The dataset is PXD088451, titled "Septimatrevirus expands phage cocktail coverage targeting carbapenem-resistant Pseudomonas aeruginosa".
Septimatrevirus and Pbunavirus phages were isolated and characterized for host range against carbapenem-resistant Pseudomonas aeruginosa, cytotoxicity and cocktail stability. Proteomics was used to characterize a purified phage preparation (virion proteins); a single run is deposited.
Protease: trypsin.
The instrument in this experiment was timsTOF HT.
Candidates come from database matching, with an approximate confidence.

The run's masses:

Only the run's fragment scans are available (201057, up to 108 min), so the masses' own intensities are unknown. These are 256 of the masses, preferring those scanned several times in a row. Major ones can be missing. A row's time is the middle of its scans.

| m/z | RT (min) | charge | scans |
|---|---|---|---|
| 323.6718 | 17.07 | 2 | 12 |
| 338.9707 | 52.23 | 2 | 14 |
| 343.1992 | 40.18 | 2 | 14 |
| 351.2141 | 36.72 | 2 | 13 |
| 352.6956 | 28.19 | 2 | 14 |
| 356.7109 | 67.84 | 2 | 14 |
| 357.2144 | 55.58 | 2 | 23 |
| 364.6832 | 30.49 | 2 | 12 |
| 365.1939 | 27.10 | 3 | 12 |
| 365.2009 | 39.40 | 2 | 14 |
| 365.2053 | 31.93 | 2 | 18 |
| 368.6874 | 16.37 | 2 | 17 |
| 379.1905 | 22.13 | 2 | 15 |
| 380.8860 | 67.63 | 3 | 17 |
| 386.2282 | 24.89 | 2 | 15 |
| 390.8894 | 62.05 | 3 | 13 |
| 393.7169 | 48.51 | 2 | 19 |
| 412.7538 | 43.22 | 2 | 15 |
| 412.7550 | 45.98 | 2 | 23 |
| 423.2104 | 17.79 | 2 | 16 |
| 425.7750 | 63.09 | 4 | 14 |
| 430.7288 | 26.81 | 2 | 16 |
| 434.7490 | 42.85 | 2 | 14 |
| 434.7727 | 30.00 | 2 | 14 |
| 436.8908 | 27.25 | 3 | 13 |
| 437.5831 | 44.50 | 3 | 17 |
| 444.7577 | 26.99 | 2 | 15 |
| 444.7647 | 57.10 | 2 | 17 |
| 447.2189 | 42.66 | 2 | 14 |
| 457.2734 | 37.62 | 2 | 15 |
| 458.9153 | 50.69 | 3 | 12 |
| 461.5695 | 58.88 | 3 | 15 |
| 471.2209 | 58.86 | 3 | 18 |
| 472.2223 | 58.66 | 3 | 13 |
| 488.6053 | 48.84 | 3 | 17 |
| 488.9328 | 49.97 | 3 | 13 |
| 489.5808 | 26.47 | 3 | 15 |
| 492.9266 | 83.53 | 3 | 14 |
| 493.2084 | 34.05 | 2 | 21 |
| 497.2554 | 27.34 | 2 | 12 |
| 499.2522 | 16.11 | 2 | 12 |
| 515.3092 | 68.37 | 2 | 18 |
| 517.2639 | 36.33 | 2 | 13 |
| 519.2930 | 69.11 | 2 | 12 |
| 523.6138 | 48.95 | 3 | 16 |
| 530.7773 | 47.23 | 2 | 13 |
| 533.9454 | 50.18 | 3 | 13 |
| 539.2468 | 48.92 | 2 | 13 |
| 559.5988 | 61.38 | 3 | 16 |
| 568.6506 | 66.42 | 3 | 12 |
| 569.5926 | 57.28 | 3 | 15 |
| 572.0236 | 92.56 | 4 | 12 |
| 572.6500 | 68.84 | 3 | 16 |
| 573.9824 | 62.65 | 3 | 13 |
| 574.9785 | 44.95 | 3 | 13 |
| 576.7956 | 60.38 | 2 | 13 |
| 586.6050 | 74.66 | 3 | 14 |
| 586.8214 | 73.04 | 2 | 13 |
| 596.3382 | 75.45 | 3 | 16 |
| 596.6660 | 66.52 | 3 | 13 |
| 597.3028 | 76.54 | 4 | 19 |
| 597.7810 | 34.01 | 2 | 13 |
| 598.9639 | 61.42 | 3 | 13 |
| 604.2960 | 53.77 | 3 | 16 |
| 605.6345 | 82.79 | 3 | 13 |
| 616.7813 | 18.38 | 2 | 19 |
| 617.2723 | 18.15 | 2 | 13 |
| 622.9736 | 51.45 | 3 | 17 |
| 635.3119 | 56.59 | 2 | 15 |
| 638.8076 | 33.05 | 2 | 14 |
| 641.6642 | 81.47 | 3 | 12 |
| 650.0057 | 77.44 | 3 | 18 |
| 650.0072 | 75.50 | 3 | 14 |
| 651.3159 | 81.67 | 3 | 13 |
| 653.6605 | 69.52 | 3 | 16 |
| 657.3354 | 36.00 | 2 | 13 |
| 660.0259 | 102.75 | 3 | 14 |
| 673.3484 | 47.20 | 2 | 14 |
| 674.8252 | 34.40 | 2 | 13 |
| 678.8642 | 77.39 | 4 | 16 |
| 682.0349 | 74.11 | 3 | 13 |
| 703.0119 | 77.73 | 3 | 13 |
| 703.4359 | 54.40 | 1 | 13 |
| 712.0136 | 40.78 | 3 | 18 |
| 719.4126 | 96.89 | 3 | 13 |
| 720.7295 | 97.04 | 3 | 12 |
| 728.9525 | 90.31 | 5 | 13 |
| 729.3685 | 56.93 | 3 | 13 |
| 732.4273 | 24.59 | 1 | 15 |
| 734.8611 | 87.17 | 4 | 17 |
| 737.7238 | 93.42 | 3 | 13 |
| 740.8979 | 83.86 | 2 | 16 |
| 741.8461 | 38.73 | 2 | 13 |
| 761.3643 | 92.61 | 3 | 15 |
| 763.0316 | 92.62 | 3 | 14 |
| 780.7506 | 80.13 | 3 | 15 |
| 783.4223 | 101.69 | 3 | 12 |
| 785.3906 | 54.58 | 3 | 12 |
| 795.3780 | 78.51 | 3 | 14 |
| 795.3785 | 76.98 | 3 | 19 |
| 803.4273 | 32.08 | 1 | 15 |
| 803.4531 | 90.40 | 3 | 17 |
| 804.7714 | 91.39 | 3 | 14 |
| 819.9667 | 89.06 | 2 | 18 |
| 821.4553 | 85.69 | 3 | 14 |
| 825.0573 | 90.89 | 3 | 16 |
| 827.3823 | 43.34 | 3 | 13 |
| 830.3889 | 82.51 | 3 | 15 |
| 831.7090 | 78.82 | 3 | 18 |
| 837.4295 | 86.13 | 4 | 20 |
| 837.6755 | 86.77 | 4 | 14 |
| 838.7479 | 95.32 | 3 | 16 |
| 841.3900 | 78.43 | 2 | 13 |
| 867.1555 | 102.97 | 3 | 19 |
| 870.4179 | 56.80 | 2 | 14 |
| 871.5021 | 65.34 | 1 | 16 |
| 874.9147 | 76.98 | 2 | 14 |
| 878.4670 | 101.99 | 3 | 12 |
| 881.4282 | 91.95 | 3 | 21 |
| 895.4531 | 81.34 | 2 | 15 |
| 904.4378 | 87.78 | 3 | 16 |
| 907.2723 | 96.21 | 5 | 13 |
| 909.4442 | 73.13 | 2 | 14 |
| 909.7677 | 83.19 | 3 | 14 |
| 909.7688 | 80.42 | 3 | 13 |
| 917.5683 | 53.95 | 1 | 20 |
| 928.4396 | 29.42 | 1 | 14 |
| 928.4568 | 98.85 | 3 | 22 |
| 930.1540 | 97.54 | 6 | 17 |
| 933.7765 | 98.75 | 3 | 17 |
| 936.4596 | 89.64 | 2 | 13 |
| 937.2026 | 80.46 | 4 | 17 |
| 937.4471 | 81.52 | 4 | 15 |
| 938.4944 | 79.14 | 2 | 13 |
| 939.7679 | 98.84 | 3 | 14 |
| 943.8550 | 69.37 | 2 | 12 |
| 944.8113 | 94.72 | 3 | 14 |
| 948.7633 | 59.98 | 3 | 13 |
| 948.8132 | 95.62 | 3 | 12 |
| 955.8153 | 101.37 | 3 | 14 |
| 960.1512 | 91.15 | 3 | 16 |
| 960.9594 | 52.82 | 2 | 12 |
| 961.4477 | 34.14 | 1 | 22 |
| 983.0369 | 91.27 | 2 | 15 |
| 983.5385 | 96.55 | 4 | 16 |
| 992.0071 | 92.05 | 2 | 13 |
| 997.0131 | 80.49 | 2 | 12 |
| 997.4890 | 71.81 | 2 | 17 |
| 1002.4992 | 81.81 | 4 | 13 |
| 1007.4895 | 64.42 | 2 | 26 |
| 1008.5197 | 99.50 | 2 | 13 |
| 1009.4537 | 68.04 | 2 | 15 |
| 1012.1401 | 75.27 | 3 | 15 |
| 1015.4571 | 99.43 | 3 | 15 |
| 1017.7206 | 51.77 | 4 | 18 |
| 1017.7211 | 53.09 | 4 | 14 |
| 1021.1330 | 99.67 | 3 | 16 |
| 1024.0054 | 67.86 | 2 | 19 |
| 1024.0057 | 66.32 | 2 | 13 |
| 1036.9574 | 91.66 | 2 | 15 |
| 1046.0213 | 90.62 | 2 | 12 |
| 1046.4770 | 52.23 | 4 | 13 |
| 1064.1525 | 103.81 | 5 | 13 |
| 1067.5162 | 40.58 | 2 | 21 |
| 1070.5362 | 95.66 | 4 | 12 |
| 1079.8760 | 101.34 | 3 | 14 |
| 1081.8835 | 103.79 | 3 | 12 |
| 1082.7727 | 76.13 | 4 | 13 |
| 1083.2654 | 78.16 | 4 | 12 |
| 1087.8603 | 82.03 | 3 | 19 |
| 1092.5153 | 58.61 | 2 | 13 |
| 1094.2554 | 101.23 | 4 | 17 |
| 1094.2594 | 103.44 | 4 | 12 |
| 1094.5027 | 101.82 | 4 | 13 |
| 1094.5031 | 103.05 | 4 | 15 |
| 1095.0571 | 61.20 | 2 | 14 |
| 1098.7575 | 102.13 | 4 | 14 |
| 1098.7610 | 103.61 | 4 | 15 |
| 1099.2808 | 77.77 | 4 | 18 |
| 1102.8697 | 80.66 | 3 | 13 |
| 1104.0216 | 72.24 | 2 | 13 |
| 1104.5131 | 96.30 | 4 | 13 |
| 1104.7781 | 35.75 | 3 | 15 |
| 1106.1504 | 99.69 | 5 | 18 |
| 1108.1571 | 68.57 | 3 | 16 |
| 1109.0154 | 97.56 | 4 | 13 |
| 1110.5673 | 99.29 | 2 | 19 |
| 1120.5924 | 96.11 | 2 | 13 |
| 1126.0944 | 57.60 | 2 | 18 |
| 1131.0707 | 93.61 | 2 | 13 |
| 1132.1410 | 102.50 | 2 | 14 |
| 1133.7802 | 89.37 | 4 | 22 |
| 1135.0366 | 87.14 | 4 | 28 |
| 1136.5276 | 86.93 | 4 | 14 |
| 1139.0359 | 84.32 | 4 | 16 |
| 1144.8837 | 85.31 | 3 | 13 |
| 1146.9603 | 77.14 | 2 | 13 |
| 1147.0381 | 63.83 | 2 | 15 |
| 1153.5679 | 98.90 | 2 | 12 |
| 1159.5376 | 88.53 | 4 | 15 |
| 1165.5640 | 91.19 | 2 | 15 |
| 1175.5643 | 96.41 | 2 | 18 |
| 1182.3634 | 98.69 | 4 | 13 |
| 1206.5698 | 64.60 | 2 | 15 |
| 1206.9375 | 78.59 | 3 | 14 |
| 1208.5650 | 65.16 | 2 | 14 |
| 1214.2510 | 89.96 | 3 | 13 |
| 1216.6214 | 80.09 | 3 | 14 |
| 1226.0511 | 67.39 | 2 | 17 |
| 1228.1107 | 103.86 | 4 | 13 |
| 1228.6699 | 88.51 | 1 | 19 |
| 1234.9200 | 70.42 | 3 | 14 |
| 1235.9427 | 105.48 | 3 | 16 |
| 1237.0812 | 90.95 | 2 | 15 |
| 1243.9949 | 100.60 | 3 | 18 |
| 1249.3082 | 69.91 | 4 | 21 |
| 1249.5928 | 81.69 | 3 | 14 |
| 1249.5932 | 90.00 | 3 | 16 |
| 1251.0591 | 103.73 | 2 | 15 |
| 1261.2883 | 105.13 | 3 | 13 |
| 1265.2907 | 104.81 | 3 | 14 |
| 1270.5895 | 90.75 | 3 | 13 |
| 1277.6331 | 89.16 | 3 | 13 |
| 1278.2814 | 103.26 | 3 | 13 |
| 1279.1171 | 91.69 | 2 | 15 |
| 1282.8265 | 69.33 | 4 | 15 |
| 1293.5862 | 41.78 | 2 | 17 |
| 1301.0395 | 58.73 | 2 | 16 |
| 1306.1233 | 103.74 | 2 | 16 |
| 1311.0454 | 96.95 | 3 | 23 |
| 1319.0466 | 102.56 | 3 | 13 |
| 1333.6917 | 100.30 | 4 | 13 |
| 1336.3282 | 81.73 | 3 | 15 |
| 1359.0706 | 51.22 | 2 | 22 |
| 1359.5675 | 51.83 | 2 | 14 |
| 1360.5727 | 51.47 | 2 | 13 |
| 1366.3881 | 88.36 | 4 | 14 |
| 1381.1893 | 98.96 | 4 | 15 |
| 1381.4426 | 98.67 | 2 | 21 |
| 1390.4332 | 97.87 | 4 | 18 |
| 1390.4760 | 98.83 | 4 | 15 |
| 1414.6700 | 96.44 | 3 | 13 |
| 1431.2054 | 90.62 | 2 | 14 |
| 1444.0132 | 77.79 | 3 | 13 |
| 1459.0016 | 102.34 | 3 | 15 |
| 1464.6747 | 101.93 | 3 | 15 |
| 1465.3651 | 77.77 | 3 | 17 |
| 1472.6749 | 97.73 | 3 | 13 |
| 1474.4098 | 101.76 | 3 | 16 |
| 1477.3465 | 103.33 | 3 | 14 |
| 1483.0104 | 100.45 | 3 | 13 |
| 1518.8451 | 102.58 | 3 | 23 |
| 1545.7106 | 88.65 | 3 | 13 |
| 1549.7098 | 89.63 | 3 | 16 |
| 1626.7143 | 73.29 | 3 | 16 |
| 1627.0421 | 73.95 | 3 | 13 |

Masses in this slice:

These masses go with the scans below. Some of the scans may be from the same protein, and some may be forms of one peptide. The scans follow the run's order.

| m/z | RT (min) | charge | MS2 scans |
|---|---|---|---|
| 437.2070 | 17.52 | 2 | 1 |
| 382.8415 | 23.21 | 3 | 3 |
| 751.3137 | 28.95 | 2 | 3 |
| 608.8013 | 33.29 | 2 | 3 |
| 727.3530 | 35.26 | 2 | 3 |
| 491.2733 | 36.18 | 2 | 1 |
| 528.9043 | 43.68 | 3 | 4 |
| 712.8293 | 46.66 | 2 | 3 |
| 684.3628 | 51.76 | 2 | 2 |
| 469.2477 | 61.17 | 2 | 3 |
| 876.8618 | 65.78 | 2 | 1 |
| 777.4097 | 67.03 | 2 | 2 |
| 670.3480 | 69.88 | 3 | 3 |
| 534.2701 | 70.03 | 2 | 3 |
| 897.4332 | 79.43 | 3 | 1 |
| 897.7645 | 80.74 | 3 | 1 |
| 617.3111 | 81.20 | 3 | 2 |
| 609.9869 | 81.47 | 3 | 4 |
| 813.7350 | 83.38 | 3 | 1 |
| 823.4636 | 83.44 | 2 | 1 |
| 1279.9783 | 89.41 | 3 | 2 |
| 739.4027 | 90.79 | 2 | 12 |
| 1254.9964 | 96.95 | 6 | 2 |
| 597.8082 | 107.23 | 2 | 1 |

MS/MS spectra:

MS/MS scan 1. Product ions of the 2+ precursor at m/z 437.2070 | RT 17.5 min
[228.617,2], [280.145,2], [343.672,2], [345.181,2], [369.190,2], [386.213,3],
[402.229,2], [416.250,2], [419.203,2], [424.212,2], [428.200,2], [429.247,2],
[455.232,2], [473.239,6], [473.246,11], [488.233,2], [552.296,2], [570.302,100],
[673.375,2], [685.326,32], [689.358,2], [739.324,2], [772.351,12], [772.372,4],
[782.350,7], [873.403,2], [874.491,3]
Peak assignments:
| m/z | ion |
|---|---|
| 228.617 | y4-NH3(2+) |
| 369.190 | y3-NH3 |
| 386.213 | y3 |
| 428.200 | prec-H2O(2+) |
| 455.232 | y4-H2O |
| 473.246 | y4 |
| 552.296 | y5-H2O |
| 570.302 | y5 |
| 685.326 | y6 |
| 772.351 | y7 |
| 873.403 | prec |
Top hit: TSDPSNPR (0.99)
Protein: Phage protein (A0A6M4B785, Pseudomonas phage Epa15)

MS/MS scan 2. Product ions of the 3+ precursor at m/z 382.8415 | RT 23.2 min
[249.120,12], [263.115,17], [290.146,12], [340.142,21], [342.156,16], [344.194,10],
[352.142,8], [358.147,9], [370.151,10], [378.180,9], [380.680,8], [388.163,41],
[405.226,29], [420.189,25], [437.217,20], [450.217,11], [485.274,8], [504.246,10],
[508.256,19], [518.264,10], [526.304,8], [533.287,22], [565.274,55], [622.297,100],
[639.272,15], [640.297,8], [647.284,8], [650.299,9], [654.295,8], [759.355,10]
Peak assignments:
| m/z | ion |
|---|---|
| 263.115 | b4(2+) |
| 290.146 | y2 |
| 370.151 | b3-H2O |
| 388.163 | b3 |
| 420.189 | y3-NH3 |
| 437.217 | y3 |
| 508.256 | y4 |
| 565.274 | y5 |
| 622.297 | y6 |
| 639.272 | b6 |
| 759.355 | y7 |
Top hit: HSYHGGAFDR (0.99)

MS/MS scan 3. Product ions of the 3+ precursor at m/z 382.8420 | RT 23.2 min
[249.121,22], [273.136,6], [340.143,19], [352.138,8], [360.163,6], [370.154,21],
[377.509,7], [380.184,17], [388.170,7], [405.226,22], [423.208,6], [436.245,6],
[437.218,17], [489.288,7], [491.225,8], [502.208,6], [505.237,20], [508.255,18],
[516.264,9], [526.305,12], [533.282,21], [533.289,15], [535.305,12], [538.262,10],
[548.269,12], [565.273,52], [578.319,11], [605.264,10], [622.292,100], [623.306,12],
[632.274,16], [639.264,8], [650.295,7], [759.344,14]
Same precursor as scan 2 and at about the same time. Recurring here: that scan's b6, y3, y4, y5, y6 and y7.
Peak assignments:
| m/z | ion |
|---|---|
| 360.163 | a3 |
| 370.154 | b3-H2O |
| 380.184 | y7(2+) |
| 437.218 | y3 |
| 491.225 | y4-NH3 |
| 505.237 | y9(2+) |
| 508.255 | y4 |
| 565.273 | y5 |
| 605.264 | y6-NH3 |
| 622.292 | y6 |
| 639.264 | b6 |
| 759.344 | y7 |
Top hit: HSYHGGAFDR (0.99)

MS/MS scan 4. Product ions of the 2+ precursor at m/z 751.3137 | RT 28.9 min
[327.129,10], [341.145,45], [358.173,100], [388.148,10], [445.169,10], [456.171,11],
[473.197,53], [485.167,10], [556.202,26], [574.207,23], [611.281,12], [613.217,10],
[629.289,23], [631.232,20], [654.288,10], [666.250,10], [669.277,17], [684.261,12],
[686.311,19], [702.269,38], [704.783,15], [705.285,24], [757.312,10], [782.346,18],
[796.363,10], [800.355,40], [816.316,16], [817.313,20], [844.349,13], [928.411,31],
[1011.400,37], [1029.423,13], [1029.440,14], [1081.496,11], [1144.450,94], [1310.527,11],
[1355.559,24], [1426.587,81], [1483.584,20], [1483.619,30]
Peak assignments:
| m/z | ion |
|---|---|
| 327.129 | int. DPN |
| 341.145 | y4-NH3 |
| 358.173 | y4 |
| 388.148 | b5 |
| 445.169 | b6 |
| 456.171 | y5-NH3 |
| 473.197 | y5 |
| 556.202 | b7-H2O |
| 574.207 | b7 |
| 611.281 | y7-H2O |
| 613.217 | b8-H2O |
| 629.289 | y7 |
| 631.232 | b8 |
| 669.277 | y8-NH3 |
| 684.261 | b9-H2O |
| 686.311 | y8 |
| 702.269 | b9 |
| 782.346 | y9-H2O |
| 800.355 | y9 |
| 816.316 | b10 |
| 928.411 | y11 |
| 1029.423 | b13 |
| 1144.450 | b14 |
| 1355.559 | b16 |
| 1426.587 | b17 |
Top hit: GGDASGEGANGGVDPNAG (0.99)

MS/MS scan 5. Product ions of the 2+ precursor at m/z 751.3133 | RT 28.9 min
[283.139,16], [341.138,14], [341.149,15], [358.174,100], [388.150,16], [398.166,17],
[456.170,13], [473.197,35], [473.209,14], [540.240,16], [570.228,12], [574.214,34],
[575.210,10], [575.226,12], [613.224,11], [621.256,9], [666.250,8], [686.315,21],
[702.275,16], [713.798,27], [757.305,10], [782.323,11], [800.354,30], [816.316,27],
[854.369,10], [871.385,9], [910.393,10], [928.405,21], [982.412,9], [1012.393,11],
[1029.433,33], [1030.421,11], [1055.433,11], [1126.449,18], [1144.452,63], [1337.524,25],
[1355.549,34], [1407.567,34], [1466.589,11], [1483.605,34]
Same precursor as scan 4 and at about the same time. Shared peaks include that scan's b13, b14, b16, y4, y5, y8, y9 and y11.
Peak assignments:
| m/z | ion |
|---|---|
| 341.149 | y4-NH3 |
| 358.174 | y4 |
| 388.150 | b5 |
| 456.170 | y5-NH3 |
| 473.197 | y5 |
| 574.214 | b7 |
| 613.224 | b8-H2O |
| 686.315 | y8 |
| 702.275 | b9 |
| 800.354 | y9 |
| 816.316 | b10 |
| 854.369 | y10-NH3 |
| 871.385 | y10 |
| 910.393 | y11-H2O |
| 928.405 | y11 |
| 1012.393 | b13-NH3 |
| 1029.433 | b13 |
| 1126.449 | b14-H2O |
| 1144.452 | b14 |
| 1337.524 | b16-H2O |
| 1355.549 | b16 |
Top hit: GGDASGEGANGGVDPNAG (0.90)

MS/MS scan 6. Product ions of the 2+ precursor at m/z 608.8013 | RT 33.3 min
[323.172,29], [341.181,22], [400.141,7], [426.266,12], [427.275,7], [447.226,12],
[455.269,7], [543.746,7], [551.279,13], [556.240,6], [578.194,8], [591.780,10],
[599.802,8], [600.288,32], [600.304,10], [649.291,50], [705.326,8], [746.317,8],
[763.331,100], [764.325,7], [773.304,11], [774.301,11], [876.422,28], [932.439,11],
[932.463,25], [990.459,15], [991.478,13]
Peak assignments: -
Top hit: unknown

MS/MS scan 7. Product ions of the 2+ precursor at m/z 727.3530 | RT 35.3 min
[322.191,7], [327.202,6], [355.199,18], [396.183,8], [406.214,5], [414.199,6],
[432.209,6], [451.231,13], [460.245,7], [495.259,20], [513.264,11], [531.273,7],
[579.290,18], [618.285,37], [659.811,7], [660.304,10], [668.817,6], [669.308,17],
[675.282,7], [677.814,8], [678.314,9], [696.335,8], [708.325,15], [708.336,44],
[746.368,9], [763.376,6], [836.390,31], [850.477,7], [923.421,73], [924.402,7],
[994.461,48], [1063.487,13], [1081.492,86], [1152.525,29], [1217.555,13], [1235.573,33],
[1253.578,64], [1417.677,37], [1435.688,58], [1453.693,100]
Peak assignments:
| m/z | ion |
|---|---|
| 322.191 | y2 |
| 355.199 | b4-H2O |
| 451.231 | y3 |
| 460.245 | b5 |
| 513.264 | b6-H2O |
| 531.273 | b6 |
| 579.290 | y4 |
| 618.285 | y11-H2O(2+) |
| 668.817 | y12-H2O(2+) |
| 669.308 | y12-NH3(2+) |
| 677.814 | y12(2+) |
| 678.314 | y12(2+) iso1 |
| 708.336 | y5 |
| 746.368 | b8 |
| 836.390 | y6 |
| 923.421 | y7 |
| 994.461 | y8 |
| 1063.487 | y9-H2O |
| 1081.492 | y9 |
| 1152.525 | y10 |
| 1235.573 | y11-H2O |
| 1253.578 | y11 |
| 1453.693 | prec |
Top hit: VTTASASQEQEFR (0.99)
Protein: Phage protein (A0A6M4B785, Pseudomonas phage Epa15)

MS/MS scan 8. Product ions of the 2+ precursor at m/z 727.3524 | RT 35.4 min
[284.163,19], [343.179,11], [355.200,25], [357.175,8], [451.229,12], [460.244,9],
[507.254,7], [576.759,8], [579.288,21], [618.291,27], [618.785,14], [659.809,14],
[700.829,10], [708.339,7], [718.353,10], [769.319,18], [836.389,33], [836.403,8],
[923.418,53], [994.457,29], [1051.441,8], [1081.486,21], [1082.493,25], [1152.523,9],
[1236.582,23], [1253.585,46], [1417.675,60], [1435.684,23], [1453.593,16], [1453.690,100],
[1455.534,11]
The same precursor as scan 7 and at about the same time. Recurring here: scan 7's y4, y5, y6, y7, y8, y9, y10 and y11.
Peak assignments:
| m/z | ion |
|---|---|
| 284.163 | b3-H2O |
| 355.200 | b4-H2O |
| 451.229 | y3 |
| 460.244 | b5 |
| 576.759 | y10(2+) |
| 579.288 | y4 |
| 618.291 | y11-H2O(2+) |
| 618.785 | y11-NH3(2+) |
| 708.339 | y5 |
| 718.353 | prec-H2O(2+) |
| 836.389 | y6 |
| 923.418 | y7 |
| 994.457 | y8 |
| 1081.486 | y9 |
| 1082.493 | y9 iso1 |
| 1152.523 | y10 |
| 1253.585 | y11 |
| 1453.690 | prec |
Top hit: VTTASASQEQEFR (0.99)
Protein: Phage protein (A0A6M4B785, Pseudomonas phage Epa15)

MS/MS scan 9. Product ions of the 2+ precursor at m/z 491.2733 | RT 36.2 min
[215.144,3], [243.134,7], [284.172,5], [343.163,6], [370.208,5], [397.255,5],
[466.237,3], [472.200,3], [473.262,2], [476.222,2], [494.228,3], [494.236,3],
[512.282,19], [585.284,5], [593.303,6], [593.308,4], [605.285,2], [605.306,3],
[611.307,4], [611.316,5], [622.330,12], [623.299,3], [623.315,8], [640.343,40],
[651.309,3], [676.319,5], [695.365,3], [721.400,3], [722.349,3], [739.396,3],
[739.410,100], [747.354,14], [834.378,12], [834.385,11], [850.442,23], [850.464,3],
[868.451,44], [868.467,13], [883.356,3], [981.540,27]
Peak assignments:
| m/z | ion |
|---|---|
| 243.134 | b2 |
| 284.172 | y2 |
| 343.163 | int. VQD |
| 370.208 | y6(2+) |
| 397.255 | y3 |
| 494.236 | int. QDLH |
| 512.282 | y4 |
| 585.284 | b5 |
| 622.330 | y5-H2O |
| 623.315 | y5-NH3 |
| 640.343 | y5 |
| 721.400 | y6-H2O |
| 739.410 | y6 |
| 850.442 | y7-H2O |
| 868.451 | y7 |
| 981.540 | prec |
Top hit: LEVQDLHK (0.99)

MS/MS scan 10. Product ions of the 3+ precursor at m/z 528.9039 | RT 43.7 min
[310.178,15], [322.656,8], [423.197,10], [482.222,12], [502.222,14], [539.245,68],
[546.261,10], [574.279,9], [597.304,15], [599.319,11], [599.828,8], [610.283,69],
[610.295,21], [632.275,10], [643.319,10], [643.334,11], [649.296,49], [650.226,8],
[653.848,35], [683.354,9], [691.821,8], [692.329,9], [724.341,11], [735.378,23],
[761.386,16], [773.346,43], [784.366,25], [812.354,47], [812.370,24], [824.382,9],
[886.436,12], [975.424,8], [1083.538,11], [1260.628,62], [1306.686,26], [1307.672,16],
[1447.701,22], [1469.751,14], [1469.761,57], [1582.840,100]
Peak assignments:
| m/z | ion |
|---|---|
| 310.178 | y2 |
| 482.222 | y4 |
| 502.222 | b4 |
| 539.245 | y5 |
| 610.283 | y6 |
| 610.295 | int. NK(+57.02)FY |
| 632.275 | b5-NH3 |
| 649.296 | b5 |
| 691.821 | y11(2+) |
| 773.346 | y7 |
| 784.366 | a6 |
| 812.354 | b6 |
| 975.424 | b7 |
Top hit: DSNK(+57.02)FYYAGGDYK (0.70)

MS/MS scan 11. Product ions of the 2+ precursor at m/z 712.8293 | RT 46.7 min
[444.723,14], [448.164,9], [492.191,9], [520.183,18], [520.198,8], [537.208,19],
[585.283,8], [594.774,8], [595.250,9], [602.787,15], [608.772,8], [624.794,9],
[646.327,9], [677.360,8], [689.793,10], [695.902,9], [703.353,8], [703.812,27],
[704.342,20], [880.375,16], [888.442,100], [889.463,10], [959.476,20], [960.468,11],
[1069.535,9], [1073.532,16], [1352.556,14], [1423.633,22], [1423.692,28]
Peak assignments:
| m/z | ion |
|---|---|
| 444.723 | y8(2+) |
| 448.164 | b4-H2O |
| 520.183 | b5-NH3 |
| 537.208 | b5 |
| 585.283 | int. PDSATI |
| 602.787 | y11(2+) |
| 703.812 | prec-H2O(2+) |
| 888.442 | y8 |
| 959.476 | y9 |
| 1073.532 | y10 |
Top hit: GYMNAPDSATIER (0.90)

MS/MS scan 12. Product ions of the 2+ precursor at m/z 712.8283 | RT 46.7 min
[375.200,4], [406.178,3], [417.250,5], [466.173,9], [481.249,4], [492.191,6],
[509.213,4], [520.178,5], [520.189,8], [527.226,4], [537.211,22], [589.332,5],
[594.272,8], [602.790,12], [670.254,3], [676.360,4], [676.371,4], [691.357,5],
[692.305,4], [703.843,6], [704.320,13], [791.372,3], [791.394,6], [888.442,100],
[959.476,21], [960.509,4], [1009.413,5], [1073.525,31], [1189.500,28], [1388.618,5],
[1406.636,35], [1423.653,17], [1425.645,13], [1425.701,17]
Same precursor as scan 11 and at about the same time. The peaks in common include scan 11's b5, y8, y9, y10 and y11(2+).
Peak assignments:
| m/z | ion |
|---|---|
| 417.250 | y3 |
| 466.173 | b4 |
| 520.189 | b5-NH3 |
| 537.211 | b5 |
| 589.332 | y5 |
| 594.272 | y11-NH3(2+) |
| 602.790 | y11(2+) |
| 676.360 | y6 |
| 704.320 | prec-NH3(2+) |
| 791.394 | y7 |
| 888.442 | y8 |
| 959.476 | y9 |
| 1073.525 | y10 |
Top hit: GYMNAPDSATIER (0.99)

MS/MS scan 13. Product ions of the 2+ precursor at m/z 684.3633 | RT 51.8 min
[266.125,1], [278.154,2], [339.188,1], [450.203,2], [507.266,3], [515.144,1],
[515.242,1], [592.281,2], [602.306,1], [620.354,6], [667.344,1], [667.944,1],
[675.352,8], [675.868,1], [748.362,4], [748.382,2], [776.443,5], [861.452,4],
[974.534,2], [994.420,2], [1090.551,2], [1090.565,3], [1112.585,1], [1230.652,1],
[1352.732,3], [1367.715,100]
Peak assignments:
| m/z | ion |
|---|---|
| 266.125 | b3 |
| 278.154 | y2 |
| 339.188 | b7(2+) |
| 450.203 | y4 |
| 507.266 | b5 |
| 592.281 | y6 |
| 602.306 | b13-H2O(2+) |
| 620.354 | b6 |
| 675.352 | prec-H2O(2+) |
| 748.362 | y8 |
| 776.443 | b8 |
| 861.452 | y9 |
| 974.534 | y10 |
| 1090.565 | b12 |
| 1230.652 | y13 |
| 1367.715 | prec |
Top hit: HAGQLLGVAAGDMK (0.99)

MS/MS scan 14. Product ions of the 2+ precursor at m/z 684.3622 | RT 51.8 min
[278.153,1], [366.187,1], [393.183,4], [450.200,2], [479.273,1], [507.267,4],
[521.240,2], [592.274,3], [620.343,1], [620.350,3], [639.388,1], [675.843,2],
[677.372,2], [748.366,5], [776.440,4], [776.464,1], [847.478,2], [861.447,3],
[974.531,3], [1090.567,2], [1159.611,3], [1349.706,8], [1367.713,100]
Same precursor as scan 13 and at about the same time. The peaks in common include that scan's b8, b12, y2, y4, y6, y8, y9 and y10.
Peak assignments:
| m/z | ion |
|---|---|
| 278.153 | y2 |
| 393.183 | y3 |
| 450.200 | y4 |
| 479.273 | a5 |
| 507.267 | b5 |
| 521.240 | y5 |
| 592.274 | y6 |
| 620.350 | b6 |
| 675.843 | prec-NH3(2+) |
| 677.372 | b7 |
| 748.366 | y8 |
| 776.440 | b8 |
| 847.478 | b9 |
| 861.447 | y9 |
| 974.531 | y10 |
| 1090.567 | b12 |
| 1159.611 | y12 |
| 1367.713 | prec |
Top hit: HAGQLLGVAAGDMK (0.99)

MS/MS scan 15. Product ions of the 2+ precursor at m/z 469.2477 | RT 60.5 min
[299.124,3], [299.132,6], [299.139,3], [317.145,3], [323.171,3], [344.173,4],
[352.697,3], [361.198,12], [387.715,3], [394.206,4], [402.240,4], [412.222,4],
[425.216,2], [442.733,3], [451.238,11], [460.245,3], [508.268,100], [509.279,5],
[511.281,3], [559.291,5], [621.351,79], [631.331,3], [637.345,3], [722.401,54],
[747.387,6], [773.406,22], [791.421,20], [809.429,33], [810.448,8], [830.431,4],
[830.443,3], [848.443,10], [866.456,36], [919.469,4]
Peak assignments:
| m/z | ion |
|---|---|
| 299.132 | b4-H2O |
| 317.145 | b4 |
| 344.173 | y2-NH3 |
| 352.697 | y5-H2O(2+) |
| 361.198 | y2 |
| 412.222 | b5-H2O |
| 425.216 | y7-NH3(2+) |
| 460.245 | prec-H2O(2+) |
| 508.268 | y3 |
| 559.291 | b6-H2O |
| 621.351 | y4 |
| 722.401 | y5 |
| 791.421 | y6-H2O |
| 809.429 | y6 |
| 848.443 | y7-H2O |
| 866.456 | y7 |
Top hit: AGSTLFWR (0.99)

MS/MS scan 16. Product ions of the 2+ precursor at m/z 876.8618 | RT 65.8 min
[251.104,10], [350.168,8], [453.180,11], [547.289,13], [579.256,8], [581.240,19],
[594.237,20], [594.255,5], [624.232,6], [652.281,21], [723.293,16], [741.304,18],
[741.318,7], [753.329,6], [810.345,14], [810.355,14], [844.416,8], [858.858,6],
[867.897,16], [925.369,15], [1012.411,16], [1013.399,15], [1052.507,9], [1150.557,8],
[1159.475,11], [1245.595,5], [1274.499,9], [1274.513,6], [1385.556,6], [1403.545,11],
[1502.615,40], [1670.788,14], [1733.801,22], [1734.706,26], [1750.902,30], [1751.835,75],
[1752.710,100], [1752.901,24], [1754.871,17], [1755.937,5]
Peak assignments: -
Top hit: none found

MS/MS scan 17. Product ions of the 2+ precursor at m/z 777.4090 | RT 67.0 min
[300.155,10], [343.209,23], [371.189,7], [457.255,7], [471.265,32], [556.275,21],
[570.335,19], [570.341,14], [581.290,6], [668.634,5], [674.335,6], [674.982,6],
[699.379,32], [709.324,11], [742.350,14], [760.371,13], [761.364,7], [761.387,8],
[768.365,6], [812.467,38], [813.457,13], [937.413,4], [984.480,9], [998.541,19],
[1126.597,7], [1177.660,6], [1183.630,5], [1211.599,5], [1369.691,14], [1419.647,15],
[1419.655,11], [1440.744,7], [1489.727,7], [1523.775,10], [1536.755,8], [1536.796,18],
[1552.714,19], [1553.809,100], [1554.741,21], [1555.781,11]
Peak assignments:
| m/z | ion |
|---|---|
| 300.155 | b3 |
| 343.209 | y3 |
| 371.189 | b4 |
| 471.265 | y4 |
| 556.275 | b6 |
| 570.335 | y5 |
| 699.379 | y6 |
| 742.350 | b7 |
| 812.467 | y7 |
| 984.480 | b9 |
| 998.541 | y8 |
| 1126.597 | y9 |
| 1183.630 | y10 |
| 1211.599 | b11 |
| 1369.691 | y12 |
| 1440.744 | y13 |
| 1553.809 | prec |
Top hit: LADAGQWLEVQPAR (0.99)

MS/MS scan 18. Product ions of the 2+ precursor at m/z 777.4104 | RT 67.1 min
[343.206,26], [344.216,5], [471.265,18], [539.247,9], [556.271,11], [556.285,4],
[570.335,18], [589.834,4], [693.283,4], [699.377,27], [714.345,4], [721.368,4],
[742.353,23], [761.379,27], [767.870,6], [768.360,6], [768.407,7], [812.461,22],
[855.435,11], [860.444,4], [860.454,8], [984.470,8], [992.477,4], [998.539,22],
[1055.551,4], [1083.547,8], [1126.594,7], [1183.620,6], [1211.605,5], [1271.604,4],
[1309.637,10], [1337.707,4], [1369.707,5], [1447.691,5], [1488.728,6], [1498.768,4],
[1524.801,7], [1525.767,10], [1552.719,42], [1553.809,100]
The same precursor as scan 17 and at about the same time. Recurring here: scan 17's y3, y4, y5, y6, y7, y8, y9 and y10.
Peak assignments:
| m/z | ion |
|---|---|
| 343.206 | y3 |
| 471.265 | y4 |
| 539.247 | b6-NH3 |
| 556.271 | b6 |
| 570.335 | y5 |
| 699.377 | y6 |
| 742.353 | b7 |
| 768.407 | prec-H2O(2+) |
| 812.461 | y7 |
| 855.435 | b8 |
| 984.470 | b9 |
| 998.539 | y8 |
| 1055.551 | a10 |
| 1083.547 | b10 |
| 1126.594 | y9 |
| 1183.620 | y10 |
| 1211.605 | b11 |
| 1553.809 | prec |
Top hit: LADAGQWLEVQPAR (0.99)

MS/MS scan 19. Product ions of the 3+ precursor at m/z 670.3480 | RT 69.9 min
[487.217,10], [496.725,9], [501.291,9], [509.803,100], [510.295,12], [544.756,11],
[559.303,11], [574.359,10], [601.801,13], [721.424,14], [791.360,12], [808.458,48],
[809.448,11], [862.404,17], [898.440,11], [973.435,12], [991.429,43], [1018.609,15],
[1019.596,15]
Peak assignments:
| m/z | ion |
|---|---|
| 487.217 | b9-H2O(2+) |
| 501.291 | y9-NH3(2+) |
| 509.803 | y9(2+) |
| 544.756 | b10(2+) |
| 574.359 | y5 |
| 721.424 | y6 |
| 791.360 | b7 |
| 808.458 | y7 |
| 862.404 | b8 |
| 973.435 | b9-H2O |
| 991.429 | b9 |
| 1018.609 | y9 |
Top hit: ASKPYEDAEPLSFSQVLK (0.90)

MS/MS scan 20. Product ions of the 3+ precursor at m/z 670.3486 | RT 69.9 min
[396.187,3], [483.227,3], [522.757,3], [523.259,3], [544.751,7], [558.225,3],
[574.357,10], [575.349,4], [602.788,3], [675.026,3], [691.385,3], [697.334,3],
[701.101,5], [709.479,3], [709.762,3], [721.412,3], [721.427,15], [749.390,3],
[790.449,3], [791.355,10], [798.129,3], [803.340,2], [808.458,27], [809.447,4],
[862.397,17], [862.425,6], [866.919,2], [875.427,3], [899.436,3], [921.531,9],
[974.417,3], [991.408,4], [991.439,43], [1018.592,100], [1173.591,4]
The same precursor as scan 19 and at about the same time. Recurring here: scan 19's b7, b8, b9, b10(2+), y5, y6, y7 and y9.
Peak assignments:
| m/z | ion |
|---|---|
| 396.187 | b7(2+) |
| 544.751 | b10(2+) |
| 574.357 | y5 |
| 721.427 | y6 |
| 790.449 | y7-H2O |
| 791.355 | b7 |
| 808.458 | y7 |
| 862.397 | b8 |
| 866.919 | b16-NH3(2+) |
| 875.427 | b16(2+) |
| 921.531 | y8 |
| 974.417 | b9-NH3 |
| 991.439 | b9 |
| 1018.592 | y9 |
Top hit: ASKPYEDAEPLSFSQVLK (0.90)

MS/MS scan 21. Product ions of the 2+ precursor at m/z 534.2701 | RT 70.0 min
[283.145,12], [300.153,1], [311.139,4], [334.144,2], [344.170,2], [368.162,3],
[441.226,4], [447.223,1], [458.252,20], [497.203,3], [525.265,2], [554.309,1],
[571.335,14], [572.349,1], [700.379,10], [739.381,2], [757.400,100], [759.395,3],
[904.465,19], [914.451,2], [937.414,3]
Peak assignments:
| m/z | ion |
|---|---|
| 283.145 | a2 |
| 300.153 | int. GEI |
| 311.139 | b2 |
| 344.170 | y2-NH3 |
| 368.162 | b3 |
| 441.226 | y3-NH3 |
| 447.223 | int. FGEI |
| 458.252 | y3 |
| 497.203 | b4 |
| 525.265 | prec-H2O(2+) |
| 554.309 | y4-NH3 |
| 571.335 | y4 |
| 700.379 | y5 |
| 757.400 | y6 |
| 904.465 | y7 |
Top hit: YFGEIPWR (0.99)

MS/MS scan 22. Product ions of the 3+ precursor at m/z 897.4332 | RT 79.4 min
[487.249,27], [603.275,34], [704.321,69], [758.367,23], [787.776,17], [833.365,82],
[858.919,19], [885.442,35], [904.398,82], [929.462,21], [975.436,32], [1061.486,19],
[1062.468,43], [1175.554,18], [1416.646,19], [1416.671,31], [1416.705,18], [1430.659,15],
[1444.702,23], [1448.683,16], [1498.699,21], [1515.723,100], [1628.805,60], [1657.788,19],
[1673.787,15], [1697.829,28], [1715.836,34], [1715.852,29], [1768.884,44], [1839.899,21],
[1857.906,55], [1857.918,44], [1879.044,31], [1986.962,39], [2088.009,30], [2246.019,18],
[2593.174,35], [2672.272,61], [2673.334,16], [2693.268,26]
Peak assignments:
| m/z | ion |
|---|---|
| 603.275 | y5 |
| 704.321 | y6 |
| 758.367 | b14(2+) |
| 833.365 | y7 |
| 904.398 | y8 |
| 929.462 | b18(2+) |
| 975.436 | y9 |
| 1061.486 | y19(2+) |
| 1062.468 | y10 |
| 1175.554 | y11 |
| 1444.702 | b13 |
| 1498.699 | b14-NH3 |
| 1515.723 | b14 |
| 1628.805 | b15 |
| 1697.829 | b16-H2O |
| 1715.836 | b16 |
| 1768.884 | b17-H2O |
| 1839.899 | b18-H2O |
| 1857.918 | b18 |
| 1986.962 | b19 |
| 2088.009 | b20 |
Top hit: VLNGQGDTHFDFLALSAAETDPDTR (0.90)

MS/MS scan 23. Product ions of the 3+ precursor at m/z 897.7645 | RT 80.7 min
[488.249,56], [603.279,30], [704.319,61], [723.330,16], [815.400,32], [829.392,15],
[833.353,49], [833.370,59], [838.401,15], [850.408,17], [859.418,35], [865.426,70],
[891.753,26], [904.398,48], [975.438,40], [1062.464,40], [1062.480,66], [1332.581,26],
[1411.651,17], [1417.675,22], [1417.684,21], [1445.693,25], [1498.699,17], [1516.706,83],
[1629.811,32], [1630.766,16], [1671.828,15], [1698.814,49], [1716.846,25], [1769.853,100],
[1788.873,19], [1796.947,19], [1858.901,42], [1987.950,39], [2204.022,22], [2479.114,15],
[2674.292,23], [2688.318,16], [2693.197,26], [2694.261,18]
Compared with scan 22, the neutral mass is about 0.99 Da heavier. Recurring here: scan 22's y5, y6, y7, y8, y9 and y10. Shifted by that mass: that scan's b13 to 1445.693, b14 to 1516.706, b15 to 1629.811, b16 to 1716.846, b18 to 1858.901.
Peak assignments:
| m/z | ion |
|---|---|
| 488.249 | y4 |
| 603.279 | y5 |
| 704.319 | y6 |
| 723.330 | b13(2+) |
| 815.400 | b15(2+) |
| 833.370 | y7 |
| 850.408 | b16-NH3(2+) |
| 891.753 | prec-H2O(3+) |
| 904.398 | y8 |
| 975.438 | y9 |
| 1062.464 | y10 |
| 1332.581 | b12 |
| 1417.675 | a13 |
| 1445.693 | b13 |
| 1498.699 | b14-H2O |
| 1516.706 | b14 |
| 1629.811 | b15 |
| 1698.814 | b16-H2O |
| 1716.846 | b16 |
| 1769.853 | b17-H2O |
| 1858.901 | b18 |
| 1987.950 | b19 |
| 2204.022 | b21 |
| 2479.114 | y23 |
Top hit: VLN(+0.98)GQGDTHFDFLALSAAETDPDTR (0.70)

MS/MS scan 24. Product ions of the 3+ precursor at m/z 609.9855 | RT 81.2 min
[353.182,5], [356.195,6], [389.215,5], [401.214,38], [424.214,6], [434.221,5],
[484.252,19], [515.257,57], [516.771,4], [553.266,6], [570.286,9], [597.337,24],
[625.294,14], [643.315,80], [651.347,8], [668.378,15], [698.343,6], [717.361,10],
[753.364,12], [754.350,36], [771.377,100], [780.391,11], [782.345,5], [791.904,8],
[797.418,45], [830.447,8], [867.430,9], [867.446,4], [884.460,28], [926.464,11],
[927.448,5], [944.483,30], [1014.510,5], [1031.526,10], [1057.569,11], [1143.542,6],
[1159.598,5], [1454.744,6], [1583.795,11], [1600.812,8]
Peak assignments:
| m/z | ion |
|---|---|
| 356.195 | b3 |
| 401.214 | y3 |
| 434.221 | y7-NH3(2+) |
| 484.252 | b4 |
| 515.257 | y4 |
| 597.337 | b5 |
| 643.315 | y5 |
| 651.347 | b6-NH3 |
| 668.378 | b6 |
| 753.364 | y6-H2O |
| 754.350 | y6-NH3 |
| 771.377 | y6 |
| 780.391 | b7-NH3 |
| 791.904 | y13-H2O(2+) |
| 797.418 | b7 |
| 867.430 | y7-NH3 |
| 884.460 | y7 |
| 944.483 | b8 |
| 1014.510 | y8-NH3 |
| 1031.526 | y8 |
| 1057.569 | b9 |
| 1143.542 | y9-NH3 |
| 1454.744 | y12-H2O |
| 1583.795 | y13-NH3 |
| 1600.812 | y13 |
Top hit: NIQQLAEFLQQNPER (0.99)

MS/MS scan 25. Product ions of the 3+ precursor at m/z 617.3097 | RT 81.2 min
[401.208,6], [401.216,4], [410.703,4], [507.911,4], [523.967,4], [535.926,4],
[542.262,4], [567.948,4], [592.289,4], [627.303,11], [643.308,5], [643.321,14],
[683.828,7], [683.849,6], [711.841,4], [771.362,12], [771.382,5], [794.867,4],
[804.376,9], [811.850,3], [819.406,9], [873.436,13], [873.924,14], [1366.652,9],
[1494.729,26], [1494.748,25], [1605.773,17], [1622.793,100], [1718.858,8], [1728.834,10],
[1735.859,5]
Compared with scan 24, the neutral mass is about 21.97 Da heavier. Recurring here: that scan's y3, y5 and y6. Moved by the same mass: scan 24's b7 to 819.406, y13 to 1622.793.
Peak assignments:
| m/z | ion |
|---|---|
| 401.216 | y3 |
| 627.303 | y10(2+) |
| 643.321 | y5 |
| 683.849 | y11(2+) |
| 771.382 | y6 |
| 819.406 | b7 |
| 1366.652 | y11 |
| 1494.729 | y12 |
| 1605.773 | y13-NH3 |
| 1622.793 | y13 |
| 1718.858 | y14-NH3 |
| 1735.859 | y14 |
Top hit: NIQQLAEFLQQNPER with a sodium ion in place of a proton (+21.982 Da) (unlocalised) (0.90)

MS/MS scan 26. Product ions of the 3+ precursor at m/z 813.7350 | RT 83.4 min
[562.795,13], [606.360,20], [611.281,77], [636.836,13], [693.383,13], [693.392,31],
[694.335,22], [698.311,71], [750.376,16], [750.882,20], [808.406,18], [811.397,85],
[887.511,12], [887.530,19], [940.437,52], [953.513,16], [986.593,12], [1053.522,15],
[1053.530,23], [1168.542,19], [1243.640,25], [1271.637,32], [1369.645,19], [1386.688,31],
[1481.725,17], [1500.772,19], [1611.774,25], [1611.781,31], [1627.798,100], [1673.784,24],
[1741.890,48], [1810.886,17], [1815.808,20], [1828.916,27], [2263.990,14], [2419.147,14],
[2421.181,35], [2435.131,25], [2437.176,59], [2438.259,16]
Peak assignments:
| m/z | ion |
|---|---|
| 562.795 | b10(2+) |
| 606.360 | b5 |
| 611.281 | y5 |
| 693.392 | b6 |
| 698.311 | y6 |
| 750.376 | b13(2+) |
| 750.882 | b13(2+) iso1 |
| 811.397 | y7 |
| 940.437 | y8 |
| 953.513 | b8 |
| 1053.522 | y9 |
| 1168.542 | y10 |
| 1271.637 | b11 |
| 1369.645 | b12-NH3 |
| 1386.688 | b12 |
| 1481.725 | b13-H2O |
| 1611.774 | b14-NH3 |
| 1741.890 | b15 |
| 1810.886 | b16-H2O |
| 1815.808 | y16-H2O |
| 1828.916 | b16 |
Top hit: IHLLESPYGNFDLELSGDYTR (0.99)

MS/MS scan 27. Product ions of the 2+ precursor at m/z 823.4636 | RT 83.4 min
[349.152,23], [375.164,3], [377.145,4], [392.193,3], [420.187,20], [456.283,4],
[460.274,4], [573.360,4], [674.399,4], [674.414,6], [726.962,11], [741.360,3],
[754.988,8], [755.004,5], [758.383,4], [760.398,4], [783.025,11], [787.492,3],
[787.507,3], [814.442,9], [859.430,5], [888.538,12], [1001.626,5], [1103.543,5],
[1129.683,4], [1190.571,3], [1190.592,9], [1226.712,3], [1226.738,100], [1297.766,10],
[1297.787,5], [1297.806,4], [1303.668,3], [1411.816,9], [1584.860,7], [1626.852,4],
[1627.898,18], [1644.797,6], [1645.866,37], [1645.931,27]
Peak assignments:
| m/z | ion |
|---|---|
| 349.152 | b3 |
| 392.193 | a4 |
| 420.187 | b4 |
| 456.283 | int. QLTL |
| 460.274 | y4 |
| 573.360 | y5 |
| 674.414 | y6 |
| 741.360 | b7-NH3 |
| 758.383 | b7 |
| 787.492 | y7 |
| 859.430 | b8 |
| 888.538 | y8 |
| 1001.626 | y9 |
| 1129.683 | y10 |
| 1226.738 | y11 |
| 1297.766 | y12 |
| 1411.816 | y13 |
Top hit: AYNAPQLTLTLAELK (0.99)

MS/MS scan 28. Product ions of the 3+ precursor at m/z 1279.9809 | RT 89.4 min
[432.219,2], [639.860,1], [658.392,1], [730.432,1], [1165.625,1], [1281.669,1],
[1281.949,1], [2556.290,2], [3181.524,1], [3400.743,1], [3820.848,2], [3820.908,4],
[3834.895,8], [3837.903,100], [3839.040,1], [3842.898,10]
Peak assignments:
| m/z | ion |
|---|---|
| 432.219 | y3 |
| 639.860 | b11(2+) |
| 658.392 | y5 |
| 1165.625 | b10 |
| 3837.903 | prec |
Top hit: VIRDEQPDLVLLQEIDDGSSATDDQDQLALIQER (0.60)

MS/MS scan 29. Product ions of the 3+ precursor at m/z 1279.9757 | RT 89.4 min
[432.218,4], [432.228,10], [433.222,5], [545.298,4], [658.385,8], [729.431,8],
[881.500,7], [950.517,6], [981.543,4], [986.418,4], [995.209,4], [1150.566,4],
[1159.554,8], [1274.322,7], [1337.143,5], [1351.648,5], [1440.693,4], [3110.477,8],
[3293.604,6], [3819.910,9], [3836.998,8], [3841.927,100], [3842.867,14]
Peak assignments:
| m/z | ion |
|---|---|
| 432.218 | y3 |
| 545.298 | y4 |
| 658.385 | y5 |
| 729.431 | y6 |
| 881.500 | b15(2+) |
| 1337.143 | y24(2+) |
| 3293.604 | b30 |
Top hit: VIRDEQPDLVLLQEIDDGSSATDDQDQLALIQER (0.60)

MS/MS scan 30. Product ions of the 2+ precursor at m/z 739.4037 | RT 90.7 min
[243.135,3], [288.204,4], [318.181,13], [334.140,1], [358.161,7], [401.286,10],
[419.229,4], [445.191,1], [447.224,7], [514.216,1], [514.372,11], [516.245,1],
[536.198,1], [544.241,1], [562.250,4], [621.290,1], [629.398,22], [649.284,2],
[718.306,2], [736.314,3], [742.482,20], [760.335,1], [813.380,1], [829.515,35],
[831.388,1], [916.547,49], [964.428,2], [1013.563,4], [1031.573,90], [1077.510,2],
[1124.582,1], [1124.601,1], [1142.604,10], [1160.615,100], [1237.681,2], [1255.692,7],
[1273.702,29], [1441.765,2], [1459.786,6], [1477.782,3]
Peak assignments:
| m/z | ion |
|---|---|
| 243.135 | int. IE |
| 288.204 | y2 |
| 318.181 | b3 |
| 358.161 | int. IED |
| 401.286 | y3 |
| 419.229 | a4 |
| 445.191 | int. IEDS |
| 447.224 | b4 |
| 514.372 | y4 |
| 544.241 | b5-H2O |
| 562.250 | b5 |
| 621.290 | a6 |
| 629.398 | y5 |
| 649.284 | b6 |
| 718.306 | b7-H2O |
| 736.314 | b7 |
| 742.482 | y6 |
| 829.515 | y7 |
| 831.388 | b8-H2O |
| 916.547 | y8 |
| 964.428 | b9 |
| 1013.563 | y9-H2O |
| 1031.573 | y9 |
| 1077.510 | b10 |
| 1142.604 | y10-H2O |
| 1160.615 | y10 |
| 1255.692 | y11-H2O |
| 1273.702 | y11 |
| 1477.782 | prec |
Top hit: GFIEDSSLDLLLR (0.99)

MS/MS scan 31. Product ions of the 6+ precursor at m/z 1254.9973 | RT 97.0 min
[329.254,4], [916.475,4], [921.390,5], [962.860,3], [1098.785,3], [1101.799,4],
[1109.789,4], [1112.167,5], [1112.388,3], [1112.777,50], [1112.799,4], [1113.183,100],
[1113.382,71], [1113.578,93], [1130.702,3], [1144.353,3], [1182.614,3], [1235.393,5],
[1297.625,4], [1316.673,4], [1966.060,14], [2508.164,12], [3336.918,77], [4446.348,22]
Peak assignments: -
Top hit: not identified

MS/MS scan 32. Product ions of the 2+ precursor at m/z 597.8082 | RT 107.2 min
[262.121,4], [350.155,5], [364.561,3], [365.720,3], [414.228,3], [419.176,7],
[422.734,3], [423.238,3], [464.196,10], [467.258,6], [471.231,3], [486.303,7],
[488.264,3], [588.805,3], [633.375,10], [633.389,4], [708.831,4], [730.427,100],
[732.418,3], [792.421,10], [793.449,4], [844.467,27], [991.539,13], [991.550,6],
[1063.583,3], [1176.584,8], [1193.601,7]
Peak assignments: -
Top hit: none found

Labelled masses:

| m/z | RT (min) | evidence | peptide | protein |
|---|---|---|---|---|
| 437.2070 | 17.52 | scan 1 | TSDPSNPR | Phage protein (A0A6M4B785) |
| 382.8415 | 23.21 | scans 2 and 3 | HSYHGGAFDR | - |
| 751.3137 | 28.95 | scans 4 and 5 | GGDASGEGANGGVDPNAG | - |
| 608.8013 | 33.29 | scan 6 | unassigned | - |
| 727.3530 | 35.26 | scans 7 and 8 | VTTASASQEQEFR | Phage protein (A0A6M4B785) |
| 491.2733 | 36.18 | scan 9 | LEVQDLHK | - |
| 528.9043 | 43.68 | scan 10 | DSNK(+57.02)FYYAGGDYK (uncertain) | - |
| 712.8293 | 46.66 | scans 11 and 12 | GYMNAPDSATIER | - |
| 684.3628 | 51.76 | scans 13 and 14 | HAGQLLGVAAGDMK | - |
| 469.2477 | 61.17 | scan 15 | AGSTLFWR | - |
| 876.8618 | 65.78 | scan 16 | unassigned | - |
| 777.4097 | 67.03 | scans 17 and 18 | LADAGQWLEVQPAR | - |
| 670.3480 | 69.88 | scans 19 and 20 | ASKPYEDAEPLSFSQVLK | - |
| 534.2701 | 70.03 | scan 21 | YFGEIPWR | - |
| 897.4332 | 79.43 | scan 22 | VLNGQGDTHFDFLALSAAETDPDTR | - |
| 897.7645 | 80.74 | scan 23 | VLN(+0.98)GQGDTHFDFLALSAAETDPDTR (uncertain) | - |
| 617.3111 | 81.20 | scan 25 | NIQQLAEFLQQNPER plus a sodium ion in place of a proton (+21.982 Da), site not determined | - |
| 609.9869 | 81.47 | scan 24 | NIQQLAEFLQQNPER | - |
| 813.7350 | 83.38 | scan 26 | IHLLESPYGNFDLELSGDYTR | - |
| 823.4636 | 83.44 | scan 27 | AYNAPQLTLTLAELK | - |
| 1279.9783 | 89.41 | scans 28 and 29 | VIRDEQPDLVLLQEIDDGSSATDDQDQLALIQER (uncertain) | - |
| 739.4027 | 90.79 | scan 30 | GFIEDSSLDLLLR | - |
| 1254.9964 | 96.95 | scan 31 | unassigned | - |
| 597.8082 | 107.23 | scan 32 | unassigned | - |

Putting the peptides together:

- Scans 1, 7 and 8: 2 peptides of Phage protein (A0A6M4B785, Pseudomonas phage Epa15). These scans cover residues 20-27 and 132-144 of its 145 residues.